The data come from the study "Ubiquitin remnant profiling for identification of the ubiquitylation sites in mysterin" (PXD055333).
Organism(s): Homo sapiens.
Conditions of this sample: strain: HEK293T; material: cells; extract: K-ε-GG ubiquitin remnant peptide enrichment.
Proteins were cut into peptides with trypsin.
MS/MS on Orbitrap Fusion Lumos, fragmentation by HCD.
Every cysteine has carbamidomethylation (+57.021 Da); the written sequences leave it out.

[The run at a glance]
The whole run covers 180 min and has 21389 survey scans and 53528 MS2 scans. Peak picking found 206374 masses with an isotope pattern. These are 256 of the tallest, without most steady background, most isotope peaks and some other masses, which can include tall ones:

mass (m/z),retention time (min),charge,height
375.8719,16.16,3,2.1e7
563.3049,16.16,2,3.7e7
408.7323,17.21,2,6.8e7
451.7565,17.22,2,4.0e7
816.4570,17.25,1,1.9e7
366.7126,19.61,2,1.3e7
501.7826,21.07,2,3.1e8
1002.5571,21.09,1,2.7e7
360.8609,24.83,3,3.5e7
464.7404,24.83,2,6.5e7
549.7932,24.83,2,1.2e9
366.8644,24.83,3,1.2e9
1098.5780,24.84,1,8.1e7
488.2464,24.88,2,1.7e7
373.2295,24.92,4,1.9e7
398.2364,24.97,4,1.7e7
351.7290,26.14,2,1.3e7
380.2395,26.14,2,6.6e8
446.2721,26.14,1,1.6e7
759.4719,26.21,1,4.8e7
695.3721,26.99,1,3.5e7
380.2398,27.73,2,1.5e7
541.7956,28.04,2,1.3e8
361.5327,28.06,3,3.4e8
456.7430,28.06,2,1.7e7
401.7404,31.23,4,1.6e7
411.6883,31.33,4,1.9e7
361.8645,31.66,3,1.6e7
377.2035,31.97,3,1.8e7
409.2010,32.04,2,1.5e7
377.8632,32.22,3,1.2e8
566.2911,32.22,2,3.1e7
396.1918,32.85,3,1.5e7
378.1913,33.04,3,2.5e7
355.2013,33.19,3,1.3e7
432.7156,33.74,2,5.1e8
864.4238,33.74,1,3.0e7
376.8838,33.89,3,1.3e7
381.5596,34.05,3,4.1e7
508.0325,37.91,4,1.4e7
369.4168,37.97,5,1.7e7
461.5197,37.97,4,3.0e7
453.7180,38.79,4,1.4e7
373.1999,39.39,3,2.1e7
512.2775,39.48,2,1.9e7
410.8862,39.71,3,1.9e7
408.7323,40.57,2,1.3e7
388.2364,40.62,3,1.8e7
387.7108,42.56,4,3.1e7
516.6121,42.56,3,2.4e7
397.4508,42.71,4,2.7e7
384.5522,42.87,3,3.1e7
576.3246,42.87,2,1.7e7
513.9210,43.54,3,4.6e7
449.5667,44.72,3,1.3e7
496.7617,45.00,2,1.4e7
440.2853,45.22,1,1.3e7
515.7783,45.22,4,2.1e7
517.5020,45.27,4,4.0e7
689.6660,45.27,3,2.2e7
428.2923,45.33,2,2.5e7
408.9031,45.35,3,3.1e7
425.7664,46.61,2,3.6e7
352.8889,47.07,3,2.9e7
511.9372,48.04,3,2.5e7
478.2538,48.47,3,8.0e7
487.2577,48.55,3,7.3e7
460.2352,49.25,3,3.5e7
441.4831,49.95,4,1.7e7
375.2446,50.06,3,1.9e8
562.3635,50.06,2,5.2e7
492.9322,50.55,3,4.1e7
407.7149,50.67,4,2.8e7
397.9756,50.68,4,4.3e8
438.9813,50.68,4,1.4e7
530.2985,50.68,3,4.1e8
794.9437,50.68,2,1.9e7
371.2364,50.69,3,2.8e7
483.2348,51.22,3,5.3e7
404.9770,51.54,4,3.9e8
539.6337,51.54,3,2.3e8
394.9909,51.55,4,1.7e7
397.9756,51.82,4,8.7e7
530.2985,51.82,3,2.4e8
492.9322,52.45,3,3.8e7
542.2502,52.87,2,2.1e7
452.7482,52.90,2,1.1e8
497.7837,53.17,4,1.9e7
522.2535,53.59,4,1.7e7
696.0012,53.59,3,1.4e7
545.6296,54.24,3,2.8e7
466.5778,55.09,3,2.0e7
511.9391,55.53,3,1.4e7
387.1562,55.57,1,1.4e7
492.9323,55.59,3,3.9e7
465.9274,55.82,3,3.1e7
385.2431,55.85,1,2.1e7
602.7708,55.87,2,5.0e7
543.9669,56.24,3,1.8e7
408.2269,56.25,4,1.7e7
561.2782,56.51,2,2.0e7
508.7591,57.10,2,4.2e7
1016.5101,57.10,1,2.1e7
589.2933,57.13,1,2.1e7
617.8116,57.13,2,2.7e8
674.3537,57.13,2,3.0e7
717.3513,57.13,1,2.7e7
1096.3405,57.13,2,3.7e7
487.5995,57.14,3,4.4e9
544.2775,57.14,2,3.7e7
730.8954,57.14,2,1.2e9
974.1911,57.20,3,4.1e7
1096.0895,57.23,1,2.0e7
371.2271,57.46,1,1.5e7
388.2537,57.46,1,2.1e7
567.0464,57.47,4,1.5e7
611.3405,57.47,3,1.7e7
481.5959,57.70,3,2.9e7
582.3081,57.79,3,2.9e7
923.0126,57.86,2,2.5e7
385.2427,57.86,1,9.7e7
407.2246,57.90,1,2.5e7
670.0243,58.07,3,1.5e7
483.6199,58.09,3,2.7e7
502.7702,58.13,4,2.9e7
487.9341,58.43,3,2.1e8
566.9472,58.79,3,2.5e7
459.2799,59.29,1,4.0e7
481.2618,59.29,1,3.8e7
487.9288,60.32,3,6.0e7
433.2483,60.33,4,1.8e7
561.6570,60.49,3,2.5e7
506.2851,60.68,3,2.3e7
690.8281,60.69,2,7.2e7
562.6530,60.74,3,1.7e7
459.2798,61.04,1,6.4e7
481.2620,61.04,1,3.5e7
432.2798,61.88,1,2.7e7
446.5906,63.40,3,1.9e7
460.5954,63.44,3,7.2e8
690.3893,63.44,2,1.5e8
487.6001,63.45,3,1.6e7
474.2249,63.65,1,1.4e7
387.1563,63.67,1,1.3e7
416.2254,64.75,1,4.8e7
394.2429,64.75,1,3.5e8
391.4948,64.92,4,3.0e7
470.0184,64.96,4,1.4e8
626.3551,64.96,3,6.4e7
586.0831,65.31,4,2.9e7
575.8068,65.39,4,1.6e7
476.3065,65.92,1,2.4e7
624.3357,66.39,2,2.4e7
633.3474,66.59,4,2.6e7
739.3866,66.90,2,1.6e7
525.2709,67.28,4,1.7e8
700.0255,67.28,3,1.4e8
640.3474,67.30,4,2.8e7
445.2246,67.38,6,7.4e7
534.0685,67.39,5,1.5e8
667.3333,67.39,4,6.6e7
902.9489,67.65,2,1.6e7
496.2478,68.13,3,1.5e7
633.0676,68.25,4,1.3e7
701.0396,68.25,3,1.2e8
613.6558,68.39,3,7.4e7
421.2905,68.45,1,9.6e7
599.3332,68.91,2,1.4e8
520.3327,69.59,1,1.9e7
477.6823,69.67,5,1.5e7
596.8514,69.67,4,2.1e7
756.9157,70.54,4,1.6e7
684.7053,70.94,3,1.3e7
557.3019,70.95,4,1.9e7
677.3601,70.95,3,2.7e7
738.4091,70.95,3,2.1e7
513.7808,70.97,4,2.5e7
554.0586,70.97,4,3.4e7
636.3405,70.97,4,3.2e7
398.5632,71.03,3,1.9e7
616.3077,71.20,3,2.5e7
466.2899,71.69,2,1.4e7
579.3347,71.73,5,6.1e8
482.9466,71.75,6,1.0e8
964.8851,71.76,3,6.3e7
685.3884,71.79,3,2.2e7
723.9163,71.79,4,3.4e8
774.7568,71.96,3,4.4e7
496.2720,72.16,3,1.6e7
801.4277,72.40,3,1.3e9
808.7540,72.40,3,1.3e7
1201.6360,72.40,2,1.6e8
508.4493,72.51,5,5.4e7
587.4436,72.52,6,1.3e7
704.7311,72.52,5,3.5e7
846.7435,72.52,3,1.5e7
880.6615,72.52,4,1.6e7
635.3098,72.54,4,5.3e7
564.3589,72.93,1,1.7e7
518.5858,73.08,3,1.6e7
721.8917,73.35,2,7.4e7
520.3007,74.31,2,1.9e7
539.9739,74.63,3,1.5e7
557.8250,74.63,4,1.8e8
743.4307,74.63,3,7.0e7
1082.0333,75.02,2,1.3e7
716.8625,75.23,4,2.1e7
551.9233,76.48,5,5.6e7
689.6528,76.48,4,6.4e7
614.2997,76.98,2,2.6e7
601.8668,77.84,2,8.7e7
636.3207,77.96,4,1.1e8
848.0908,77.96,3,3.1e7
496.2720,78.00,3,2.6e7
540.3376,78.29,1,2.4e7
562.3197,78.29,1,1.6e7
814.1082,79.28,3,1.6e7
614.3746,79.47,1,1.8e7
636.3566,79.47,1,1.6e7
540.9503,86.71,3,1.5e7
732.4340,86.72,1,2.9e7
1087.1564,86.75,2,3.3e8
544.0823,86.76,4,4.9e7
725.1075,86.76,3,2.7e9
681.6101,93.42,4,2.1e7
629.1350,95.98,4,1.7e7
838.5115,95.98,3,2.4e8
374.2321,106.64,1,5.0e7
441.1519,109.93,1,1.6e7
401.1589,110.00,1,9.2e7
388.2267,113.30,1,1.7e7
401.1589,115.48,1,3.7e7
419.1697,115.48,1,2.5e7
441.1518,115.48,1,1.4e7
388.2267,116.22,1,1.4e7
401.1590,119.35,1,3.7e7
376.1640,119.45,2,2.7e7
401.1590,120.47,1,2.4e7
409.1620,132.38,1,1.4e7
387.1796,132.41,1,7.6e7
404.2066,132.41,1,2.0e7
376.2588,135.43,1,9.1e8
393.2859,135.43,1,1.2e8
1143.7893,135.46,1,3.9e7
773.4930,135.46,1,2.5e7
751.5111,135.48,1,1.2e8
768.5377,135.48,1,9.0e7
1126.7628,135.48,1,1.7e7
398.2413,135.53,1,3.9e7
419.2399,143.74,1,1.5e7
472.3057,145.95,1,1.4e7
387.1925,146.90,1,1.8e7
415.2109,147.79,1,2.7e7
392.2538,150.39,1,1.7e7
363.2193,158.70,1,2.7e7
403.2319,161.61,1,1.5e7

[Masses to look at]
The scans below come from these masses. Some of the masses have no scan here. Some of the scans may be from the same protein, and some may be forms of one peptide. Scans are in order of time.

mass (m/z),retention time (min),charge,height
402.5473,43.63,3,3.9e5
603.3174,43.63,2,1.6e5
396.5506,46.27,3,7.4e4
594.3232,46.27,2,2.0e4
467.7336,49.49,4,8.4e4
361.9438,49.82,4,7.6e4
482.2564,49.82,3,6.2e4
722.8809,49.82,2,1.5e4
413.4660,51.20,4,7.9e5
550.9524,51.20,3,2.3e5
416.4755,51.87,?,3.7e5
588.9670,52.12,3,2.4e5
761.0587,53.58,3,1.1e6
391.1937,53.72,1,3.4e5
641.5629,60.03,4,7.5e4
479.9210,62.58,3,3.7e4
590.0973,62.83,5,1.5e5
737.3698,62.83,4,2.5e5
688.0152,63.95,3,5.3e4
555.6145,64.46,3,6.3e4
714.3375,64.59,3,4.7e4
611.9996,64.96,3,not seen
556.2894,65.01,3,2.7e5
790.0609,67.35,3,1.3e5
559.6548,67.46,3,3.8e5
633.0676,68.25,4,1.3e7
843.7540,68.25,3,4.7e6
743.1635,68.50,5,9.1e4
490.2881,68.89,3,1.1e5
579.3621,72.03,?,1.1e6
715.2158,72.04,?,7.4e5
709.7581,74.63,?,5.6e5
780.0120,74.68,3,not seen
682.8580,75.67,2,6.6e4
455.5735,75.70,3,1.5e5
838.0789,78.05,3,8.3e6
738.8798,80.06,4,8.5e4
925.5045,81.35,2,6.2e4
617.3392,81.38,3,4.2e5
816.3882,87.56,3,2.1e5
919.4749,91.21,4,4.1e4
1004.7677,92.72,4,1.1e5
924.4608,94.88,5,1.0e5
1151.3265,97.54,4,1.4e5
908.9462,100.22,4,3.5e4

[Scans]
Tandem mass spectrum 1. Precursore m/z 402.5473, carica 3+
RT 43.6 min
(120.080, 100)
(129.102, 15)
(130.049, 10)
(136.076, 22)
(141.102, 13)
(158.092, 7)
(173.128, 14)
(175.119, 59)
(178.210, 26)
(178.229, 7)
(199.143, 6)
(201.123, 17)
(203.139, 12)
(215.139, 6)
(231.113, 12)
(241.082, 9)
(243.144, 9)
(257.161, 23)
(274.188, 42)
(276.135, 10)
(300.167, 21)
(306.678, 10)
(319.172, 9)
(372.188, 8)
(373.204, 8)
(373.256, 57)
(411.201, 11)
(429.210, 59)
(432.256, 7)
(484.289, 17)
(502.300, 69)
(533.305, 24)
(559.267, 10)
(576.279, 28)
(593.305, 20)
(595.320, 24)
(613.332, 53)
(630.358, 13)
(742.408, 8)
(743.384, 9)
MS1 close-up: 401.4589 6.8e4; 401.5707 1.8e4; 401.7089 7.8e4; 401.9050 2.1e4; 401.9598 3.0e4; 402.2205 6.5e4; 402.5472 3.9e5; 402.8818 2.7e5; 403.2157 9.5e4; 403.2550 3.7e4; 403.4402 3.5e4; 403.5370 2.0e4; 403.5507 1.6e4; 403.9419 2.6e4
Sequence: K[+114.0429]GEFQEVVR, 99%
Peak labels:
175.119  y1
274.188  y2
373.256  y3
502.300  y4
630.358  y5
300.167  b2
429.210  b3
576.279  b4
158.092  y1-17
257.161  y2-17
484.289  y4-18
613.332  y5-17
306.678  y5-18^2
411.201  b3-18
199.143  VV internal
276.135  FQ internal
120.080  imm F

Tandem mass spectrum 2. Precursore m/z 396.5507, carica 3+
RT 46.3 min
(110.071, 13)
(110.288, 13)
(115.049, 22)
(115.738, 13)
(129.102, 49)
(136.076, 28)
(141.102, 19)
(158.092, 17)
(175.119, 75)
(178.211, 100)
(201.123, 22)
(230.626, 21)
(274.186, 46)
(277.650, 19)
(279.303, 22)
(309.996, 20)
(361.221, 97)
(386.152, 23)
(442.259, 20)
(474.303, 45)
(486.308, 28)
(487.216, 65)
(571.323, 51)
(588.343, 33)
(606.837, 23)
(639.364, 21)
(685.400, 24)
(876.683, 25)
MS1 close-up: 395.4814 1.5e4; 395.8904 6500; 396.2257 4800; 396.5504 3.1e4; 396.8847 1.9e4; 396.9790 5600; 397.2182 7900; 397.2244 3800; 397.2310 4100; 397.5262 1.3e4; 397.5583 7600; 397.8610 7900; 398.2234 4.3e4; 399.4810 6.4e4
Sequence: K[+114.0429]EDINLSVR, 99%
Peak labels:
175.119  y1
274.186  y2
361.221  y3
474.303  y4
588.343  y5
487.216  b3
158.092  y1-17
571.323  y5-17
201.123  LS internal

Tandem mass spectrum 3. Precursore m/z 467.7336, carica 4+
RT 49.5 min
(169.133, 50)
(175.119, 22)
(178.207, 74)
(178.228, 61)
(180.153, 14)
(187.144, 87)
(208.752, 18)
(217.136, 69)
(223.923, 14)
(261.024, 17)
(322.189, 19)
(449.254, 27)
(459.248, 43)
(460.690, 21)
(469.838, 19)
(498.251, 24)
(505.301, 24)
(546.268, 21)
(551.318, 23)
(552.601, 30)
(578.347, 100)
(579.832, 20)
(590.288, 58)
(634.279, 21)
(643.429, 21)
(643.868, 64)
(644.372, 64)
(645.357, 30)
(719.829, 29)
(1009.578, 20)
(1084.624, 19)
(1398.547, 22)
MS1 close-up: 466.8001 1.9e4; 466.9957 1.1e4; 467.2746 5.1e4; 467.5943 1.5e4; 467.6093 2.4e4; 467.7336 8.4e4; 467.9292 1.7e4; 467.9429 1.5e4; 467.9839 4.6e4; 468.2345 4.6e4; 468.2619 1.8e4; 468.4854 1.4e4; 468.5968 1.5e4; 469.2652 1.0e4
Sequence: TLSKDDVNYK[+114.0429]MHFR, 70% / TLSK[+114.0429]DDVNYKMHFR, 20%
Peak labels, assuming the first:
175.119  y1
322.189  y2
459.248  y3
590.288  y4
498.251  y6^2
719.829  y10^2
187.144  a2

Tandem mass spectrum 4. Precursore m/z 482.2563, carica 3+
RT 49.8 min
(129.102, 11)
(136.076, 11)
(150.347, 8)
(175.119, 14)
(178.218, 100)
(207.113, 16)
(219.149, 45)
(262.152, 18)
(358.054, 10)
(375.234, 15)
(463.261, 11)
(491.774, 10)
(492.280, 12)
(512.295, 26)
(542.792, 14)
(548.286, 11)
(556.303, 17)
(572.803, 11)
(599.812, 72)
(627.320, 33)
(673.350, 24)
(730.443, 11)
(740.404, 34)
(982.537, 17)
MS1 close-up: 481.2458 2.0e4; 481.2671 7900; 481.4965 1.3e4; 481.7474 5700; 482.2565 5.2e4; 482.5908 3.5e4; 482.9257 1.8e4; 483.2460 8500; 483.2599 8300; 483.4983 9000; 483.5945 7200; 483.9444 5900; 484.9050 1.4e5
Sequence: VFSEK[+114.0429]LDHLSR, 99%
Peak labels:
175.119  y1
262.152  y2
375.234  y3
512.295  y4
627.320  y5
740.404  y6
982.537  y7
491.774  y7^2
556.303  y8^2
599.812  y9^2
673.350  y10^2
219.149  a2
492.280  y7^2 13C

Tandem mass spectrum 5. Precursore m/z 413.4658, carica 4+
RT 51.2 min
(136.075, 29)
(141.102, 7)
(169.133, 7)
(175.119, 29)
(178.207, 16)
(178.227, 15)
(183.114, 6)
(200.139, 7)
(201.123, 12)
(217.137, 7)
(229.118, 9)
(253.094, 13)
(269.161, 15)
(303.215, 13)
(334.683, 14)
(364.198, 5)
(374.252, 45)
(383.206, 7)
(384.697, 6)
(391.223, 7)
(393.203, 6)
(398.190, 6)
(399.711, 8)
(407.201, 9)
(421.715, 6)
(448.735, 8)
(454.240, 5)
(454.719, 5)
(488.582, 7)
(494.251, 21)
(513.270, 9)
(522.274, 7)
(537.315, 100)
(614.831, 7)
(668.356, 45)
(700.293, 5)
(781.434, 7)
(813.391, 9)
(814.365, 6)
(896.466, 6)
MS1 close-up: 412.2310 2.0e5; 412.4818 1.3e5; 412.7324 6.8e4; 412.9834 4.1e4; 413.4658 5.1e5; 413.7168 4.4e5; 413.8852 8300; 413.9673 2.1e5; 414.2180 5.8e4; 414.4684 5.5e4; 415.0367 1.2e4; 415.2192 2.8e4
Sequence: LDHK[+114.0429]FDLMYAKR, 99%
Peak labels:
175.119  y1
303.215  y2
374.252  y3
537.315  y4
269.161  y4^2
668.356  y5
334.683  y5^2
781.434  y6
391.223  y6^2
896.466  y7
448.735  y7^2
522.274  y8^2
229.118  b2
513.270  y8-18^2
201.123  a2
200.139  AK internal
253.094  DH internal
136.075  imm Y

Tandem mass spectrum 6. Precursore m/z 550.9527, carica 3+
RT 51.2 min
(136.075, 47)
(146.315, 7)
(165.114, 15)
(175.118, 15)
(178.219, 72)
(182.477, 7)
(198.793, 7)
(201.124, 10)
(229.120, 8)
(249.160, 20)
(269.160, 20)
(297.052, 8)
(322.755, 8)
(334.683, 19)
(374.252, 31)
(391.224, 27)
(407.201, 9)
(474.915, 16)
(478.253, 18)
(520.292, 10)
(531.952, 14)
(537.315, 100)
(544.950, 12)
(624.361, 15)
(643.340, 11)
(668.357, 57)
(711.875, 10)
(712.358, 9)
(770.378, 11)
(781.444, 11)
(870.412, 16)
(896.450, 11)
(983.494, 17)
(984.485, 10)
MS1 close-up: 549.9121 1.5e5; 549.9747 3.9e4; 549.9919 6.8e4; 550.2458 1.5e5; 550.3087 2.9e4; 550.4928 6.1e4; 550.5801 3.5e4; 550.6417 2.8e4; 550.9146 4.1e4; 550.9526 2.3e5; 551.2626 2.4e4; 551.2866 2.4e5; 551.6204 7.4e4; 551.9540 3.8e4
Same neutral mass as scan 5, at another charge and at about the same time. Shared peaks include that scan's y1, y3, y4, y4^2, y5, y5^2, y6 and y6^2.
Sequence: LDHK[+114.0429]FDLMYAKR, 99%
Peak labels:
175.118  y1
374.252  y3
537.315  y4
269.160  y4^2
668.357  y5
334.683  y5^2
781.444  y6
391.224  y6^2
643.340  y9^2
711.875  y10^2
474.915  y10^3
229.120  b2
870.412  b6
983.494  b7
520.292  y4-17
201.124  a2
544.950  p-18^3
136.075  imm Y

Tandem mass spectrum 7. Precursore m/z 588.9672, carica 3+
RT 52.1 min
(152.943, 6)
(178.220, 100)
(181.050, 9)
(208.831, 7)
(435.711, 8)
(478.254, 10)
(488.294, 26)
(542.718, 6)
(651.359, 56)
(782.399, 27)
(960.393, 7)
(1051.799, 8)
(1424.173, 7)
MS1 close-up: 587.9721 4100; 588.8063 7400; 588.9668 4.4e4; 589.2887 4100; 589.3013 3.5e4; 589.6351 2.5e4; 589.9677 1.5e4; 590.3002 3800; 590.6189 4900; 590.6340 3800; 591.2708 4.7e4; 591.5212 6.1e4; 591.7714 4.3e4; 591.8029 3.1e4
Sequence: LDHK[+114.0429]FDLMYAK[+114.0429]R, 35% / none of these, 65%
Peak labels:
488.294  y3
651.359  y4
782.399  y5
435.711  b6^2

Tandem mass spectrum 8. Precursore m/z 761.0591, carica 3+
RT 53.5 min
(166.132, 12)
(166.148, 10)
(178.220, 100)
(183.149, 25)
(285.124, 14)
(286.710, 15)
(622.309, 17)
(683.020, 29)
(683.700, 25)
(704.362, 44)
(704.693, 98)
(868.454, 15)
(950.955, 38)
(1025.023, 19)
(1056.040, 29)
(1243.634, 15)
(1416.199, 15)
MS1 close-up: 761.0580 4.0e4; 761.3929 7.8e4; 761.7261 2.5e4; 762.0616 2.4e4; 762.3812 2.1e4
Sequence: not identified

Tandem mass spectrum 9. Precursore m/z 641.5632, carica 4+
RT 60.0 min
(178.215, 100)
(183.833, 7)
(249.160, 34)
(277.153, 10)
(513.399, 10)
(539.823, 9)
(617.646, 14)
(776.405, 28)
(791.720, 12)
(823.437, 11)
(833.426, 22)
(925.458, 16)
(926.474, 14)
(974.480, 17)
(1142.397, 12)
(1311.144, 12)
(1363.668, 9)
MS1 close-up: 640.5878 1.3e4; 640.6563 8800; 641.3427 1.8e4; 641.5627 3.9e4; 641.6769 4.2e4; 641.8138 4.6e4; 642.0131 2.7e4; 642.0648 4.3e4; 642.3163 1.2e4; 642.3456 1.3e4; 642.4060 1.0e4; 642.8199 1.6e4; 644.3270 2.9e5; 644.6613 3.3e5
Sequence: SSPSGPSNPSNPSVEEK[+114.0429]LEHLEK, 50% / SSPSGPSNPSNPSVEEKLEHLEK[+114.0429], 10% / none of these, 40%
Peak labels, assuming the first:
776.405  y12^2
833.426  y13^2
925.458  y15^2

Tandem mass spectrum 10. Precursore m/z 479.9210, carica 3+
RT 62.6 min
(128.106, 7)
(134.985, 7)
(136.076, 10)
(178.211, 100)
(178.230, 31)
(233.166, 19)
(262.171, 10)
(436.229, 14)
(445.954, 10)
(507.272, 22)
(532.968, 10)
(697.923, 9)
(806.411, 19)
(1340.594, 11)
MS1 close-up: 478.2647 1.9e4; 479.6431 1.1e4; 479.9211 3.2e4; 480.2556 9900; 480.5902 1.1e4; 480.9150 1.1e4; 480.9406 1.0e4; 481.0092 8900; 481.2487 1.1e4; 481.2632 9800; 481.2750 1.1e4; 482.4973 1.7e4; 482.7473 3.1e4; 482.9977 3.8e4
Sequence: FLEK[+114.0429]GELANFR, 90%
Peak labels:
436.229  y3
507.272  y4
806.411  y7
233.166  a2

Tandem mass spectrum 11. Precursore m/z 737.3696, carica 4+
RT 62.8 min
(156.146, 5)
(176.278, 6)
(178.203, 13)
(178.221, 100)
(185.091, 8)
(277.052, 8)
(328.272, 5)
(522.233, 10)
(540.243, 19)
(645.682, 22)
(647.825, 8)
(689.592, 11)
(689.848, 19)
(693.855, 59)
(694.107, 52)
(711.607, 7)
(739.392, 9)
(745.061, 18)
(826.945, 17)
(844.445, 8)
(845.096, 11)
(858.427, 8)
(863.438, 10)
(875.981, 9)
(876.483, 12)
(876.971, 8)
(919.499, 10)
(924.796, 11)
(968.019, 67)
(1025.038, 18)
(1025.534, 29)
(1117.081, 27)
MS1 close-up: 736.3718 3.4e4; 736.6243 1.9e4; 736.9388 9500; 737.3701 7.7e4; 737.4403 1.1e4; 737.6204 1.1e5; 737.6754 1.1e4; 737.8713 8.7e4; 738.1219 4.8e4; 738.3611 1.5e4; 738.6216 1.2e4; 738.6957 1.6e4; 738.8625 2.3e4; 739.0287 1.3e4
Sequence: SSPSGPSNPSNPSVEEK[+114.0429]LEHLEKQVR, 55% / SSPSGPSNPSNPSVEEKLEHLEK[+114.0429]QVR, 35%
Peak labels, assuming the first:
875.981  y13^2
919.499  y14^2
968.019  y15^2
645.682  y15^3
1025.038  y16^2
1117.081  y18^2
745.061  y18^3
844.445  y21^3
863.438  y22^3
693.855  y24^4
924.796  b25^3
540.243  PSGPSN internal
694.107  y24^4 13C
876.483  y13^2 13C
1025.534  y16^2 13C

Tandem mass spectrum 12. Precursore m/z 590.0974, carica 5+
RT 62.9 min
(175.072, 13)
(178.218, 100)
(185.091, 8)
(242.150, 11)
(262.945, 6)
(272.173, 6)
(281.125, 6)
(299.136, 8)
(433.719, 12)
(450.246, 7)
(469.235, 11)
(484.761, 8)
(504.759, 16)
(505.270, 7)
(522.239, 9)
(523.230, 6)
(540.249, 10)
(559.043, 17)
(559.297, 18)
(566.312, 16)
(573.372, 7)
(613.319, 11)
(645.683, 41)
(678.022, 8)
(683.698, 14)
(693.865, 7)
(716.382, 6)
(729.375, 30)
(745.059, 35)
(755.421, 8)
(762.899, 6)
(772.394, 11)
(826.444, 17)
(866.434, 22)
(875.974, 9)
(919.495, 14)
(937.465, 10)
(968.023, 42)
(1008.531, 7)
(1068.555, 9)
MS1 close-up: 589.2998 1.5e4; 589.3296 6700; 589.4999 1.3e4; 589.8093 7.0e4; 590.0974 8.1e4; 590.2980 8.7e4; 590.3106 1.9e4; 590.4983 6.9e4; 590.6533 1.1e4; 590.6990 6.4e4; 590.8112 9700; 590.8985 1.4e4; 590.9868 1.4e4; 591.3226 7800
Sequence: SSPSGPSNPSNPSVEEKLEHLEK[+114.0429]QVR, 55% / SSPSGPSNPSNPSVEEK[+114.0429]LEHLEKQVR, 35%
Peak labels, assuming the first:
826.444  y12^2
875.974  y13^2
919.495  y14^2
968.023  y15^2
645.683  y15^3
683.698  y16^3
1068.555  y17^2
745.059  y18^3
175.072  b2
755.421  y5-18
281.125  PSN-18 internal
299.136  PSN internal
Another precursor seems to contribute: GLAAHYFFPR (2+), giving b3 242.150, y2 272.173, b5 450.246, y4 566.312, y5 729.375, y6 866.434, y7 937.465

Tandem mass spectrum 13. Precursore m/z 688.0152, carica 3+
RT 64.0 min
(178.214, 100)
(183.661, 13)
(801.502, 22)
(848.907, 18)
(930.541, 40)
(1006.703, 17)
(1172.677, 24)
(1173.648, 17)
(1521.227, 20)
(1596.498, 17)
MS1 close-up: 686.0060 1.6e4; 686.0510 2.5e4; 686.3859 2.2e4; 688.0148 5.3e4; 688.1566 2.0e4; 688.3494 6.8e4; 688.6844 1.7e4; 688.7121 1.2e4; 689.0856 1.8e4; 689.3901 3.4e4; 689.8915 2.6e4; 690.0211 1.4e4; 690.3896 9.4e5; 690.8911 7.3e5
Sequence: ETDGTEGTVEIETVK[+114.0429]LAR, 60% / none of these, 40%
Peak labels:
801.502  y6
930.541  y7
1172.677  y9

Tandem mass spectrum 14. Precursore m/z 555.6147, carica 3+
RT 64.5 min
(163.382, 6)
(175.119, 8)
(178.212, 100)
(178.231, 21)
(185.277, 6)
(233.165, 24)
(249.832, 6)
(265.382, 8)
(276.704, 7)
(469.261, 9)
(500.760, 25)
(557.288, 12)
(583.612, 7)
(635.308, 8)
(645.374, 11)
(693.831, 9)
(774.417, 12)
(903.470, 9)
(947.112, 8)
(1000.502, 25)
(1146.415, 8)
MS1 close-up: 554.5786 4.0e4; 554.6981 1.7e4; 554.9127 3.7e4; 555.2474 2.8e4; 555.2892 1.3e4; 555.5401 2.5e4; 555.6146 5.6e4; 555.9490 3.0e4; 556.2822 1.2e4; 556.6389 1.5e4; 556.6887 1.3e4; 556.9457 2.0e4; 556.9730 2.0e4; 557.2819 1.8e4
Sequence: FIQFEPEEDIK[+114.0429]R, 90%
Peak labels:
175.119  y1
645.374  y4
774.417  y5
903.470  y6
1000.502  y7
500.760  y7^2
693.831  y10-18^2
233.165  a2

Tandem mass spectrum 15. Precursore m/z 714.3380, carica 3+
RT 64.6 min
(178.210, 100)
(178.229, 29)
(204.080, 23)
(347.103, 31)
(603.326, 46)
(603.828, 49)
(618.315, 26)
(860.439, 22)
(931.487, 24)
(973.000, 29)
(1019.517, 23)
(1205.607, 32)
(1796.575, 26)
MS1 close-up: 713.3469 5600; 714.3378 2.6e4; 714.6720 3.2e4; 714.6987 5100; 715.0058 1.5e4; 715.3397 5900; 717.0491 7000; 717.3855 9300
Sequence: CADYVVTGAWSAK[+114.0429]AAEEAK, 60% / none of these, 40%
Peak labels:
618.315  y6
860.439  y7
931.487  y8
347.103  b3
204.080  a2

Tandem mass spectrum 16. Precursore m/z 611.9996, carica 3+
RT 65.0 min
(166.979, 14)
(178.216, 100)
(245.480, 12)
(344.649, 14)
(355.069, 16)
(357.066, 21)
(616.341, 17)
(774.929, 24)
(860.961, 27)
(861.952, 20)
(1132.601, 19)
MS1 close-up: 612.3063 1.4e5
Sequence: IGDFGLVTSLK[+114.0429]NDGKR, 45% / IGDFGLVTSLKNDGK[+114.0429]R, 45%
Peak labels, assuming the first:
1132.601  y9
616.341  y10^2
774.929  y13^2
860.961  y15^2

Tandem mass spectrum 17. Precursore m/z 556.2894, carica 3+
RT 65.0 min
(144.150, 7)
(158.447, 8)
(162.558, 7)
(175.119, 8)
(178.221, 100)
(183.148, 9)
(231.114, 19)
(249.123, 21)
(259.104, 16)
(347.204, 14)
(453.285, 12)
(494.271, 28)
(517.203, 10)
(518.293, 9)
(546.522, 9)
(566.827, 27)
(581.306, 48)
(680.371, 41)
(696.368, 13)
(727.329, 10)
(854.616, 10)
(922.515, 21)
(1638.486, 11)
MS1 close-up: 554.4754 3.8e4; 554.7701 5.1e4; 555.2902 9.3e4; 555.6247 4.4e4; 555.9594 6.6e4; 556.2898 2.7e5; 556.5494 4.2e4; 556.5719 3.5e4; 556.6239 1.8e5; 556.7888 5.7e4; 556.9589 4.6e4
Sequence: EFSGNPIK[+114.0429]VSFATR, 99%
Peak labels:
175.119  y1
347.204  y3
494.271  y4
581.306  y5
680.371  y6
922.515  y7
518.293  y8^2
566.827  y9^2
259.104  b2-18
517.203  b5-18
249.123  a2
453.285  PIK[+114.0429] internal

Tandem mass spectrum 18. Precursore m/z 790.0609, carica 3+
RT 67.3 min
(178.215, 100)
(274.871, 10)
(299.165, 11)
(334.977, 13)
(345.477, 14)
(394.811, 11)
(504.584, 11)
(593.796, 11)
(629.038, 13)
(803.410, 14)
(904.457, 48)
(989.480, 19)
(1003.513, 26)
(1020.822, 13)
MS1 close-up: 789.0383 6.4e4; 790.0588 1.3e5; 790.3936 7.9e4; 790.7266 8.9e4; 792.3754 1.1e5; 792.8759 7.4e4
Sequence: VAGHSLGYGFVNYVTAK[+114.0429]DAER, 60% / none of these, 40%
Peak labels:
803.410  y6
904.457  y7
1003.513  y8
989.480  b10

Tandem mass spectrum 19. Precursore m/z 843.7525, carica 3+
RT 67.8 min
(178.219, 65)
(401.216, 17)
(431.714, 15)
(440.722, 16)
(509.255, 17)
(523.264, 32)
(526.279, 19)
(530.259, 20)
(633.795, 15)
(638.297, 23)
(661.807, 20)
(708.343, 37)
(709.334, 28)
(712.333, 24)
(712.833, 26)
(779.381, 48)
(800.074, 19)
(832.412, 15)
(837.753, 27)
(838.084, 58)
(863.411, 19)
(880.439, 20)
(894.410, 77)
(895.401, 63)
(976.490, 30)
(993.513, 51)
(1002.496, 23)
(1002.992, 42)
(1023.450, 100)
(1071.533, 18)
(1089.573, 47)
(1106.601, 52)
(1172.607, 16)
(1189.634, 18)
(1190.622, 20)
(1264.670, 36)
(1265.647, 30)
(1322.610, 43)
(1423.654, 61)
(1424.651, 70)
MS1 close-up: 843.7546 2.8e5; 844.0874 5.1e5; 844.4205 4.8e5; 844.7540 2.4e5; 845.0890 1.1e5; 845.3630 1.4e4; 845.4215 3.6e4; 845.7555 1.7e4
Sequence: QLFHPEQLITGK[+114.0429]EDAANNYAR, 99%
Peak labels:
523.264  y4
708.343  y6
779.381  y7
894.410  y8
1023.450  y9
1322.610  y11
661.807  y11^2
1423.654  y12
712.333  y12^2
1002.496  y17^2
526.279  b4
880.439  b7
440.722  b7^2
993.513  b8
1106.601  b9
1264.670  b11
509.255  b4-17
863.411  b7-17
431.714  b7-18^2
976.490  b8-17
1089.573  b9-17
1189.634  b10-18
1190.622  b10-17
837.753  p-18^3
838.084  p-17^3
401.216  TGK[+114.0429] internal
530.259  TGK[+114.0429]E internal
712.833  y12^2 13C
1002.992  y17^2 13C
1424.651  y12 13C

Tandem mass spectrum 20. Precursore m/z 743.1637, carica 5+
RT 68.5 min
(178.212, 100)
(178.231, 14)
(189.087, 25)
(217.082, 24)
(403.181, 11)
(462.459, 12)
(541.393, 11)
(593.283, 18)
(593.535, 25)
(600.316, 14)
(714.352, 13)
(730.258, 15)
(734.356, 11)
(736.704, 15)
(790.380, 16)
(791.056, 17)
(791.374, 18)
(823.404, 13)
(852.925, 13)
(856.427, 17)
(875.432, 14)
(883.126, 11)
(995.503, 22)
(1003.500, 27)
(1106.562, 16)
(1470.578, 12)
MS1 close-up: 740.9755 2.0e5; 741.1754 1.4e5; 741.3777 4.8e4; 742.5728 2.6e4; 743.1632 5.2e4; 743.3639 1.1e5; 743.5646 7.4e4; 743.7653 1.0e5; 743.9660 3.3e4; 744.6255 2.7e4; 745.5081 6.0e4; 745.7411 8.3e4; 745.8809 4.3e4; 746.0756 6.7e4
Sequence: SEAEEAITSFN[+0.9840]GHK[+114.0429]PPGSSEPITVKFAANPNQNK, 55% / none of these, 45%
Peak labels:
600.316  y5
714.352  y6
856.427  y8
1003.500  y9
883.126  y24^3
217.082  b2
189.087  a2

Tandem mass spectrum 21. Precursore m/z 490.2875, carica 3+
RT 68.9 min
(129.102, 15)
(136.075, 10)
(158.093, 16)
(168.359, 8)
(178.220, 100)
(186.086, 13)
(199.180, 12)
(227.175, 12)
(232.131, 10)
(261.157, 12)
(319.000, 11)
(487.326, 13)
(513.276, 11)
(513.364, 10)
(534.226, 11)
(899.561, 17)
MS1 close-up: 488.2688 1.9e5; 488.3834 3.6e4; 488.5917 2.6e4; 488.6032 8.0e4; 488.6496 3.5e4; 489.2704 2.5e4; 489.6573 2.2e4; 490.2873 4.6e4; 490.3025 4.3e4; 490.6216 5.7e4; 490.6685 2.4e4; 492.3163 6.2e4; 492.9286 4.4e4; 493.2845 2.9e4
Sequence: NAAAK[+114.0429]LAVEILNK, 90%
Peak labels:
261.157  y2
487.326  y4
899.561  y8
186.086  b2
129.102  y1-18
158.093  a2

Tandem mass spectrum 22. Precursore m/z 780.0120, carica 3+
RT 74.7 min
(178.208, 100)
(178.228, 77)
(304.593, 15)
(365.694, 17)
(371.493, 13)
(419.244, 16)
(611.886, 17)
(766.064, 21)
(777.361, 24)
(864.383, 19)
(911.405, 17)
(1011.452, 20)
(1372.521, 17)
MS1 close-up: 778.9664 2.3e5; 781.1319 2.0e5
Sequence: [-17.0265]-QYK[+114.0429]EAIHDMNFSNEDMIR, 90%
Peak labels:
419.244  y3
777.361  y6
864.383  y7
1011.452  y8
911.405  y15^2

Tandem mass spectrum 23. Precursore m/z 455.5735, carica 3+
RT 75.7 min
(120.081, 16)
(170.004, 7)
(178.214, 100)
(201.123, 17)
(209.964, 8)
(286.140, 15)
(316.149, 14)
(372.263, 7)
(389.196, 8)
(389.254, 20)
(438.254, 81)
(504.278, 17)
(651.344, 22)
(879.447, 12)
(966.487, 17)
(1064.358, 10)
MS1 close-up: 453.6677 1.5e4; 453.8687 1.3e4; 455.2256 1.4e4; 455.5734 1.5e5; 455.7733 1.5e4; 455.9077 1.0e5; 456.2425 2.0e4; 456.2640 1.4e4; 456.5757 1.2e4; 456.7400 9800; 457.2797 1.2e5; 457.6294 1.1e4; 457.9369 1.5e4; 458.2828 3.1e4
Sequence: DGIISDIFDK[+114.0429]K, 85% / DGIISDIFDKK[+114.0429], 15%
Peak labels, assuming the first:
389.254  y2
504.278  y3
651.344  y4
879.447  y6
966.487  y7
286.140  b3
316.149  ISD internal
120.081  imm F

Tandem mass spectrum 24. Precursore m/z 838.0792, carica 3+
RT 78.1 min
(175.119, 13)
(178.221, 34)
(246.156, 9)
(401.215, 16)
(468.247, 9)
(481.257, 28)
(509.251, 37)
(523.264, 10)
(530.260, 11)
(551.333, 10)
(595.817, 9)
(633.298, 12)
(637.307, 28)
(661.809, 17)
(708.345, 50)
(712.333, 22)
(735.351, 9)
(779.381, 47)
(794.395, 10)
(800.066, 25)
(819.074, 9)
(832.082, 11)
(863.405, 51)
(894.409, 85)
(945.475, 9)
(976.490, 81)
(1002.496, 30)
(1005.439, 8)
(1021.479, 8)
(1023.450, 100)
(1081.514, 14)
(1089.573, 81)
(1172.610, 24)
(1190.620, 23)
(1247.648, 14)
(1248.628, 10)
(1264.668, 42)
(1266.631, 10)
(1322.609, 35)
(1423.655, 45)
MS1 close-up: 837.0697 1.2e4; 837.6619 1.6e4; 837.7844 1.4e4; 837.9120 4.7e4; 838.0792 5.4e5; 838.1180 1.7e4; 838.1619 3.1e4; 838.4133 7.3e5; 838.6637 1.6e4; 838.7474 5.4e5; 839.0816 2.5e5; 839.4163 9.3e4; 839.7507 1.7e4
Against scan 19, this peptide measures about 17.02 Da lighter. The peaks in common include scan 19's y7, y8, y9, y11, y11^2, y12, y12^2 and y17^2. Shifted by that mass: that scan's b4 to 509.251, b7 to 863.405, b8 to 976.490, b9 to 1089.573, b11 to 1247.648.
Sequence: [-17.0265]-QLFHPEQLITGK[+114.0429]EDAANNYAR, 99%
Peak labels:
175.119  y1
246.156  y2
523.264  y4
637.307  y5
708.345  y6
779.381  y7
894.409  y8
1023.450  y9
633.298  y10^2
1322.609  y11
661.809  y11^2
1423.655  y12
712.333  y12^2
1002.496  y17^2
509.251  b4
735.351  b6
863.405  b7
976.490  b8
1089.573  b9
1190.620  b10
595.817  b10^2
1247.648  b11
1005.439  y9-18
1172.610  b10-18
481.257  a4
832.082  p-18^3
401.215  TGK[+114.0429] internal
468.247  PEQL internal
530.260  TGK[+114.0429]E internal

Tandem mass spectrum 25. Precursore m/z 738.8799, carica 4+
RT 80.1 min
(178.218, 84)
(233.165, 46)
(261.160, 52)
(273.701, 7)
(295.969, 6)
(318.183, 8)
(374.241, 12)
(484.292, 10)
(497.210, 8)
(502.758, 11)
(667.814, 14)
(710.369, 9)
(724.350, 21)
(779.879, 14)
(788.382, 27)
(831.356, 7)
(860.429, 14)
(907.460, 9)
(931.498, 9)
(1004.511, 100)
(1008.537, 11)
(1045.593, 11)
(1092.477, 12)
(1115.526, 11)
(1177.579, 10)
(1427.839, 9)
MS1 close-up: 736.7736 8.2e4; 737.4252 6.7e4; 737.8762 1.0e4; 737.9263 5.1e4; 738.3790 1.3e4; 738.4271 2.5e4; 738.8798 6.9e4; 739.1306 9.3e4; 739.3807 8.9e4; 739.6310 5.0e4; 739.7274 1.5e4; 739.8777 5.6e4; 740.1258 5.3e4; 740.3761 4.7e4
Sequence: LFLPEGPCDHTVVK[+114.0429]LQPGDMAAITTK, 60% / none of these, 40%
Peak labels:
907.460  y9
1004.511  y10
502.758  y10^2
860.429  y23^3
261.160  b2
374.241  b3
1115.526  y11-17
724.350  b13-18^2
233.165  a2
484.292  K[+114.0429]LQ internal

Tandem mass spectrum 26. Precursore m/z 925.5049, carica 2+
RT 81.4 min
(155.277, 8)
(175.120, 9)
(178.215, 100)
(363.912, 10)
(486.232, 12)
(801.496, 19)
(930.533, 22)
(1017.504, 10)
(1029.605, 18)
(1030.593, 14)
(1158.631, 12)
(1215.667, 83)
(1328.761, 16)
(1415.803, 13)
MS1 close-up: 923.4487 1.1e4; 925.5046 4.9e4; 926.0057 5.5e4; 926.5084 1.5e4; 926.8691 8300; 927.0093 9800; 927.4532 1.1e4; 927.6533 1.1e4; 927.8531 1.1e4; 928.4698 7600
Sequence: SLFSSIGEVESAK[+114.0429]LIR, 99%
Peak labels:
175.120  y1
801.496  y6
930.533  y7
1029.605  y8
1158.631  y9
1215.667  y10
1328.761  y11
1415.803  y12

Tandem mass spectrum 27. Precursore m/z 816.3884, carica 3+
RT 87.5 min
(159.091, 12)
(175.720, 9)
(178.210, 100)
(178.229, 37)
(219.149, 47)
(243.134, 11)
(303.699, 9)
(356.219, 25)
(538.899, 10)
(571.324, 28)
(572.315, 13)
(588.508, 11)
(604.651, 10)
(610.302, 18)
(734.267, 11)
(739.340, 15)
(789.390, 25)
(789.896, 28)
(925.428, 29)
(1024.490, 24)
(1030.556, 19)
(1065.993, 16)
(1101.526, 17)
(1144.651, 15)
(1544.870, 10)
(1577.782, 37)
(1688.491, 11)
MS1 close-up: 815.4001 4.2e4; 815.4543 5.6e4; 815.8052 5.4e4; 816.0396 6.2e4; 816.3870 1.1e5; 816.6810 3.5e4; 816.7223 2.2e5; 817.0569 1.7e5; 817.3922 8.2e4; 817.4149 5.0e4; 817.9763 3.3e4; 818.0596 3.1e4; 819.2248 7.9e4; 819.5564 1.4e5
Sequence: FVASCGFTPDVK[+114.0429]VWEVCFGK, 90%
Peak labels:
610.302  y5
739.340  y6
925.428  y7
1024.490  y8
1577.782  y12
789.390  y12^2
219.149  a2
159.091  imm W
789.896  y12^2 13C

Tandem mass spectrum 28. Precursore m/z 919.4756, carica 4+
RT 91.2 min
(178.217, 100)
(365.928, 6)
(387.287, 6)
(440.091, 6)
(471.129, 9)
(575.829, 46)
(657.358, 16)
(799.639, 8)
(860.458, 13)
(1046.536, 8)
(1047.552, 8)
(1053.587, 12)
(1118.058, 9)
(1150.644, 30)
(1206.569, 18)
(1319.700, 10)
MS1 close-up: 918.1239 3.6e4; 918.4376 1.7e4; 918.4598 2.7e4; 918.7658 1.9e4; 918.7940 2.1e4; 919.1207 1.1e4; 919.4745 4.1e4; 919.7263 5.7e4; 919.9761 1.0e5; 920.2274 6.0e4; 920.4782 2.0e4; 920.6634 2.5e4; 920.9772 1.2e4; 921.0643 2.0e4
Sequence: RTIQFVDWCPTGFK[+114.0429]VGINYQPPTVVPGGDLAK, 60% / none of these, 40%
Peak labels:
657.358  y7
1053.587  y11
1150.644  y12
575.829  y12^2
860.458  b7
1046.536  b8
1206.569  b9

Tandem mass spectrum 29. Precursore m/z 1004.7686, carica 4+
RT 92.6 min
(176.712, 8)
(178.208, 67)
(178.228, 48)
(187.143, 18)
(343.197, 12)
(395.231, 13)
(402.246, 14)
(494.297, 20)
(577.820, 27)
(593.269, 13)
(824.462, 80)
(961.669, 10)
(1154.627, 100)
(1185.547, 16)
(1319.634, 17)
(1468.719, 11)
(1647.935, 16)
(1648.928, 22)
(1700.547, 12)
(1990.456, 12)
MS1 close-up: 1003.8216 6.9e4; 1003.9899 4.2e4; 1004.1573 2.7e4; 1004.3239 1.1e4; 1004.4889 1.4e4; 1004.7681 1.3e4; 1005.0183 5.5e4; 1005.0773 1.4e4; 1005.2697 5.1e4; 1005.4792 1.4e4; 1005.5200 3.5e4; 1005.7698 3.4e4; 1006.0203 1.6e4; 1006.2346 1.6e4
Sequence: TIQFVDWCPTGFK[+114.0429]VGINYQPPTVVPGGDLAK[+114.0429]VQR, 30% / none of these, 70%
Peak labels:
402.246  y3
1154.627  y10
577.820  y10^2
824.462  y15^2
343.197  b3
187.143  a2
395.231  PPTV internal
494.297  PPTVV internal

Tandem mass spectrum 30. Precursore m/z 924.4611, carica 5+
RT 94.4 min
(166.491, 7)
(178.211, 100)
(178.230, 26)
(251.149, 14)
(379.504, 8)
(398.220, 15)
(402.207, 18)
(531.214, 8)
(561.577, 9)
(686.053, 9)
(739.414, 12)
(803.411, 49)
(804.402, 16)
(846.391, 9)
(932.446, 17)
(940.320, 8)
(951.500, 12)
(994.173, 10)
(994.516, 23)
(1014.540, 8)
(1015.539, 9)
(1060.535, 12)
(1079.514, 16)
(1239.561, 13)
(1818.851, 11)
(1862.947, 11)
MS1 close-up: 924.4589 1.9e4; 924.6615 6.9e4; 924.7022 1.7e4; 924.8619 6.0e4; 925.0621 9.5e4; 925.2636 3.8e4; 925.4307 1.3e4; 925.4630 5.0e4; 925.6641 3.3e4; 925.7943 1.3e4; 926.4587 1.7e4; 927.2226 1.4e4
Sequence: IHFPLATYAPVISAEK[+114.0429]AYHEQLSVAEITNACFEPANQM[+15.9949]VK, 60% / none of these, 40%
Peak labels:
803.411  y7
402.207  y7^2
932.446  y8
1079.514  y9
1239.561  y10
251.149  b2
398.220  b3
1014.540  b9
994.173  b26^3
994.516  b26^3 13C
1015.539  b9 13C

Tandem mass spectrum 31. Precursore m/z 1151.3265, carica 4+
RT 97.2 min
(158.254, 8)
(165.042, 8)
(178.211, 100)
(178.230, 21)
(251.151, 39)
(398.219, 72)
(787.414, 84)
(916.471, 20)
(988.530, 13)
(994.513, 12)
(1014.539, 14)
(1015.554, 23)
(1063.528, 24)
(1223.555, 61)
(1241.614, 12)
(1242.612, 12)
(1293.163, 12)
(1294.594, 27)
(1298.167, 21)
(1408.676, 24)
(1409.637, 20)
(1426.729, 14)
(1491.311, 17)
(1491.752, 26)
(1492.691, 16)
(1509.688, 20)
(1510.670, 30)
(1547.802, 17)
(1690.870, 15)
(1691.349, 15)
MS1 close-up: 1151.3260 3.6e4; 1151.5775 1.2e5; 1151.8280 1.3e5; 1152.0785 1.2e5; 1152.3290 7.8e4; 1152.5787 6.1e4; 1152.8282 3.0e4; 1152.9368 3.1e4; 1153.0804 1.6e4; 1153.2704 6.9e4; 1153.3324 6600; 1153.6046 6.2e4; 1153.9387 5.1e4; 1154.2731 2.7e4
Sequence: IHFPLATYAPVISAEK[+114.0429]AYHEQLSVAEITNACFEPANQMVK, 60% / none of these, 40%
Peak labels:
787.414  y7
1063.528  y9
1223.555  y10
1294.594  y11
1509.688  y13
251.151  b2
398.219  b3
1014.539  b9

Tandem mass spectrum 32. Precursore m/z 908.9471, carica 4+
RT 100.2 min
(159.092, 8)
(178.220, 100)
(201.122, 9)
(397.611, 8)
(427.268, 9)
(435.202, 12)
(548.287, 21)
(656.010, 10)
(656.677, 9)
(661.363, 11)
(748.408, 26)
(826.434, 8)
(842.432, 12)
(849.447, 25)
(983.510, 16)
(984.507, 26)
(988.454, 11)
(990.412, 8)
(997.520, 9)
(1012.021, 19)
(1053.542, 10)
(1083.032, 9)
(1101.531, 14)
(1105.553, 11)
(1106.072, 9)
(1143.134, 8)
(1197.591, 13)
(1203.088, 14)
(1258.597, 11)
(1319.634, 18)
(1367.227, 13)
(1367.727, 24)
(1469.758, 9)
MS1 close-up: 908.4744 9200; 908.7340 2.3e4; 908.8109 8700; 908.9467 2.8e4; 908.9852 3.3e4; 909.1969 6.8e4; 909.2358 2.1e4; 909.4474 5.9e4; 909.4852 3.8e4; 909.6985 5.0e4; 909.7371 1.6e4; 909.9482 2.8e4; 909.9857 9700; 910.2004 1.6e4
Sequence: K[+114.0429]LADQCTGLQGFLVFHSFGGGTGSGFTSLLMER, 90%
Peak labels:
435.202  y3
548.287  y4
661.363  y5
748.408  y6
849.447  y7
1053.542  y9
1197.591  y11
427.268  b3
988.454  b8
1101.531  b9

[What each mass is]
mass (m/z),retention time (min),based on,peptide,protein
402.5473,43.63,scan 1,K[+114.0429]GEFQEVVR,TBL2
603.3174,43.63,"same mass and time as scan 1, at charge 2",K[+114.0429]GEFQEVVR,TBL2
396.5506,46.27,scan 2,K[+114.0429]EDINLSVR,TRIP13
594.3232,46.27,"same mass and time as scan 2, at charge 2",K[+114.0429]EDINLSVR,TRIP13
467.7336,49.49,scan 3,TLSKDDVNYK[+114.0429]MHFR (site uncertain),PTDSS1
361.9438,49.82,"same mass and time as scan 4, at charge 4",VFSEK[+114.0429]LDHLSR,RNF123
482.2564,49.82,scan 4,VFSEK[+114.0429]LDHLSR,RNF123
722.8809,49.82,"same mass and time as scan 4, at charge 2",VFSEK[+114.0429]LDHLSR,RNF123
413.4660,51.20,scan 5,LDHK[+114.0429]FDLMYAKR,TUBA1A (or a close relative)
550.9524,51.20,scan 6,LDHK[+114.0429]FDLMYAKR,TUBA1A (or a close relative)
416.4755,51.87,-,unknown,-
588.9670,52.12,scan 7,LDHK[+114.0429]FDLMYAK[+114.0429]R (only a guess),"TUBA1A (or a close relative), if the peptide is right"
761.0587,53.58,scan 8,unknown,-
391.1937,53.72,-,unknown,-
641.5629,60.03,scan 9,SSPSGPSNPSNPSVEEK[+114.0429]LEHLEK (uncertain),"BRI3BP, if the peptide is right"
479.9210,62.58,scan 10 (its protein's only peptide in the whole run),FLEK[+114.0429]GELANFR,ARFGEF1 (or a close relative) (rests on one peptide)
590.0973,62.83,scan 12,SSPSGPSNPSNPSVEEKLEHLEK[+114.0429]QVR (site uncertain),BRI3BP
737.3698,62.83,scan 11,SSPSGPSNPSNPSVEEK[+114.0429]LEHLEKQVR (site uncertain),BRI3BP
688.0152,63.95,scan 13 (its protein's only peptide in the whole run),ETDGTEGTVEIETVK[+114.0429]LAR (uncertain),"PPM1E, if the peptide is right (rests on one peptide)"
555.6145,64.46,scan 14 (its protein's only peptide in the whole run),FIQFEPEEDIK[+114.0429]R,UFSP2 (rests on one peptide)
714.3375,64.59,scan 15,CADYVVTGAWSAK[+114.0429]AAEEAK (uncertain),"PSAT1, if the peptide is right"
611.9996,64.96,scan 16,IGDFGLVTSLK[+114.0429]NDGKR (site uncertain),EIF2AK2
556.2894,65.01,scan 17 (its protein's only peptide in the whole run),EFSGNPIK[+114.0429]VSFATR,FUS (rests on one peptide)
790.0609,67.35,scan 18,VAGHSLGYGFVNYVTAK[+114.0429]DAER (uncertain),"ELAVL1, if the peptide is right"
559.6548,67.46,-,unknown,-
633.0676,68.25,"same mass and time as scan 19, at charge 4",QLFHPEQLITGK[+114.0429]EDAANNYAR,TUBA1A (or a close relative)
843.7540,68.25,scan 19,QLFHPEQLITGK[+114.0429]EDAANNYAR,TUBA1A (or a close relative)
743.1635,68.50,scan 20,SEAEEAITSFN[+0.9840]GHK[+114.0429]PPGSSEPITVKFAANPNQNK (uncertain),"ELAVL1, if the peptide is right"
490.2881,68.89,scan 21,NAAAK[+114.0429]LAVEILNK,EIF2AK2
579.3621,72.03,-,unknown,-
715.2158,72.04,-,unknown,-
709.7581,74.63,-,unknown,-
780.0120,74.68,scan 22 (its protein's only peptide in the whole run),[-17.0265]-QYK[+114.0429]EAIHDMNFSNEDMIR,TCEAL2 (rests on one peptide)
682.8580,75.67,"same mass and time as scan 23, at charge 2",DGIISDIFDK[+114.0429]K (site uncertain),EIF2AK2
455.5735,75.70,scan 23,DGIISDIFDK[+114.0429]K (site uncertain),EIF2AK2
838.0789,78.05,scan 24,[-17.0265]-QLFHPEQLITGK[+114.0429]EDAANNYAR,TUBA1A (or a close relative)
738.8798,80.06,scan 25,LFLPEGPCDHTVVK[+114.0429]LQPGDMAAITTK (uncertain),"SKIC2, if the peptide is right"
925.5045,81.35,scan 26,SLFSSIGEVESAK[+114.0429]LIR,ELAVL1
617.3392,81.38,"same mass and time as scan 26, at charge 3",SLFSSIGEVESAK[+114.0429]LIR,ELAVL1
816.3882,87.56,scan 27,FVASCGFTPDVK[+114.0429]VWEVCFGK,TBL2
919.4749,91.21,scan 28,RTIQFVDWCPTGFK[+114.0429]VGINYQPPTVVPGGDLAK (uncertain),"TUBA1A (or a close relative), if the peptide is right"
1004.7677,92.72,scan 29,TIQFVDWCPTGFK[+114.0429]VGINYQPPTVVPGGDLAK[+114.0429]VQR (only a guess),"TUBA1A (or a close relative), if the peptide is right"
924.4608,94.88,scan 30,IHFPLATYAPVISAEK[+114.0429]AYHEQLSVAEITNACFEPANQM[+15.9949]VK (uncertain),"TUBA1A (or a close relative), if the peptide is right"
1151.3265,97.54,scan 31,IHFPLATYAPVISAEK[+114.0429]AYHEQLSVAEITNACFEPANQMVK (uncertain),"TUBA1A (or a close relative), if the peptide is right"
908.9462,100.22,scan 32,K[+114.0429]LADQCTGLQGFLVFHSFGGGTGSGFTSLLMER,TUBA1A (or a close relative)

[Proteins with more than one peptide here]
- Scans 1 and 27: 2 peptides of Transducin beta-like protein 2 (TBL2, Q9Y4P3). These scans cover residues 243-271 of its 447 residues.
- Scans 5, 6, 19, 24 and 32: 3 peptides of Tubulin alpha-1A chain (TUBA1A, Q71U36). These scans cover residues 85-105, 124-156 and 391-402 of its 451 residues. Each could also come from a close relative. Scans 7, 28, 29, 30 and 31 may belong here too.
- Scans 16, 21 and 23: 3 peptides of Interferon-induced, double-stranded RNA-activated protein kinase (EIF2AK2, P19525). These scans cover residues 65-77, 430-445 and 500-510 of its 551 residues.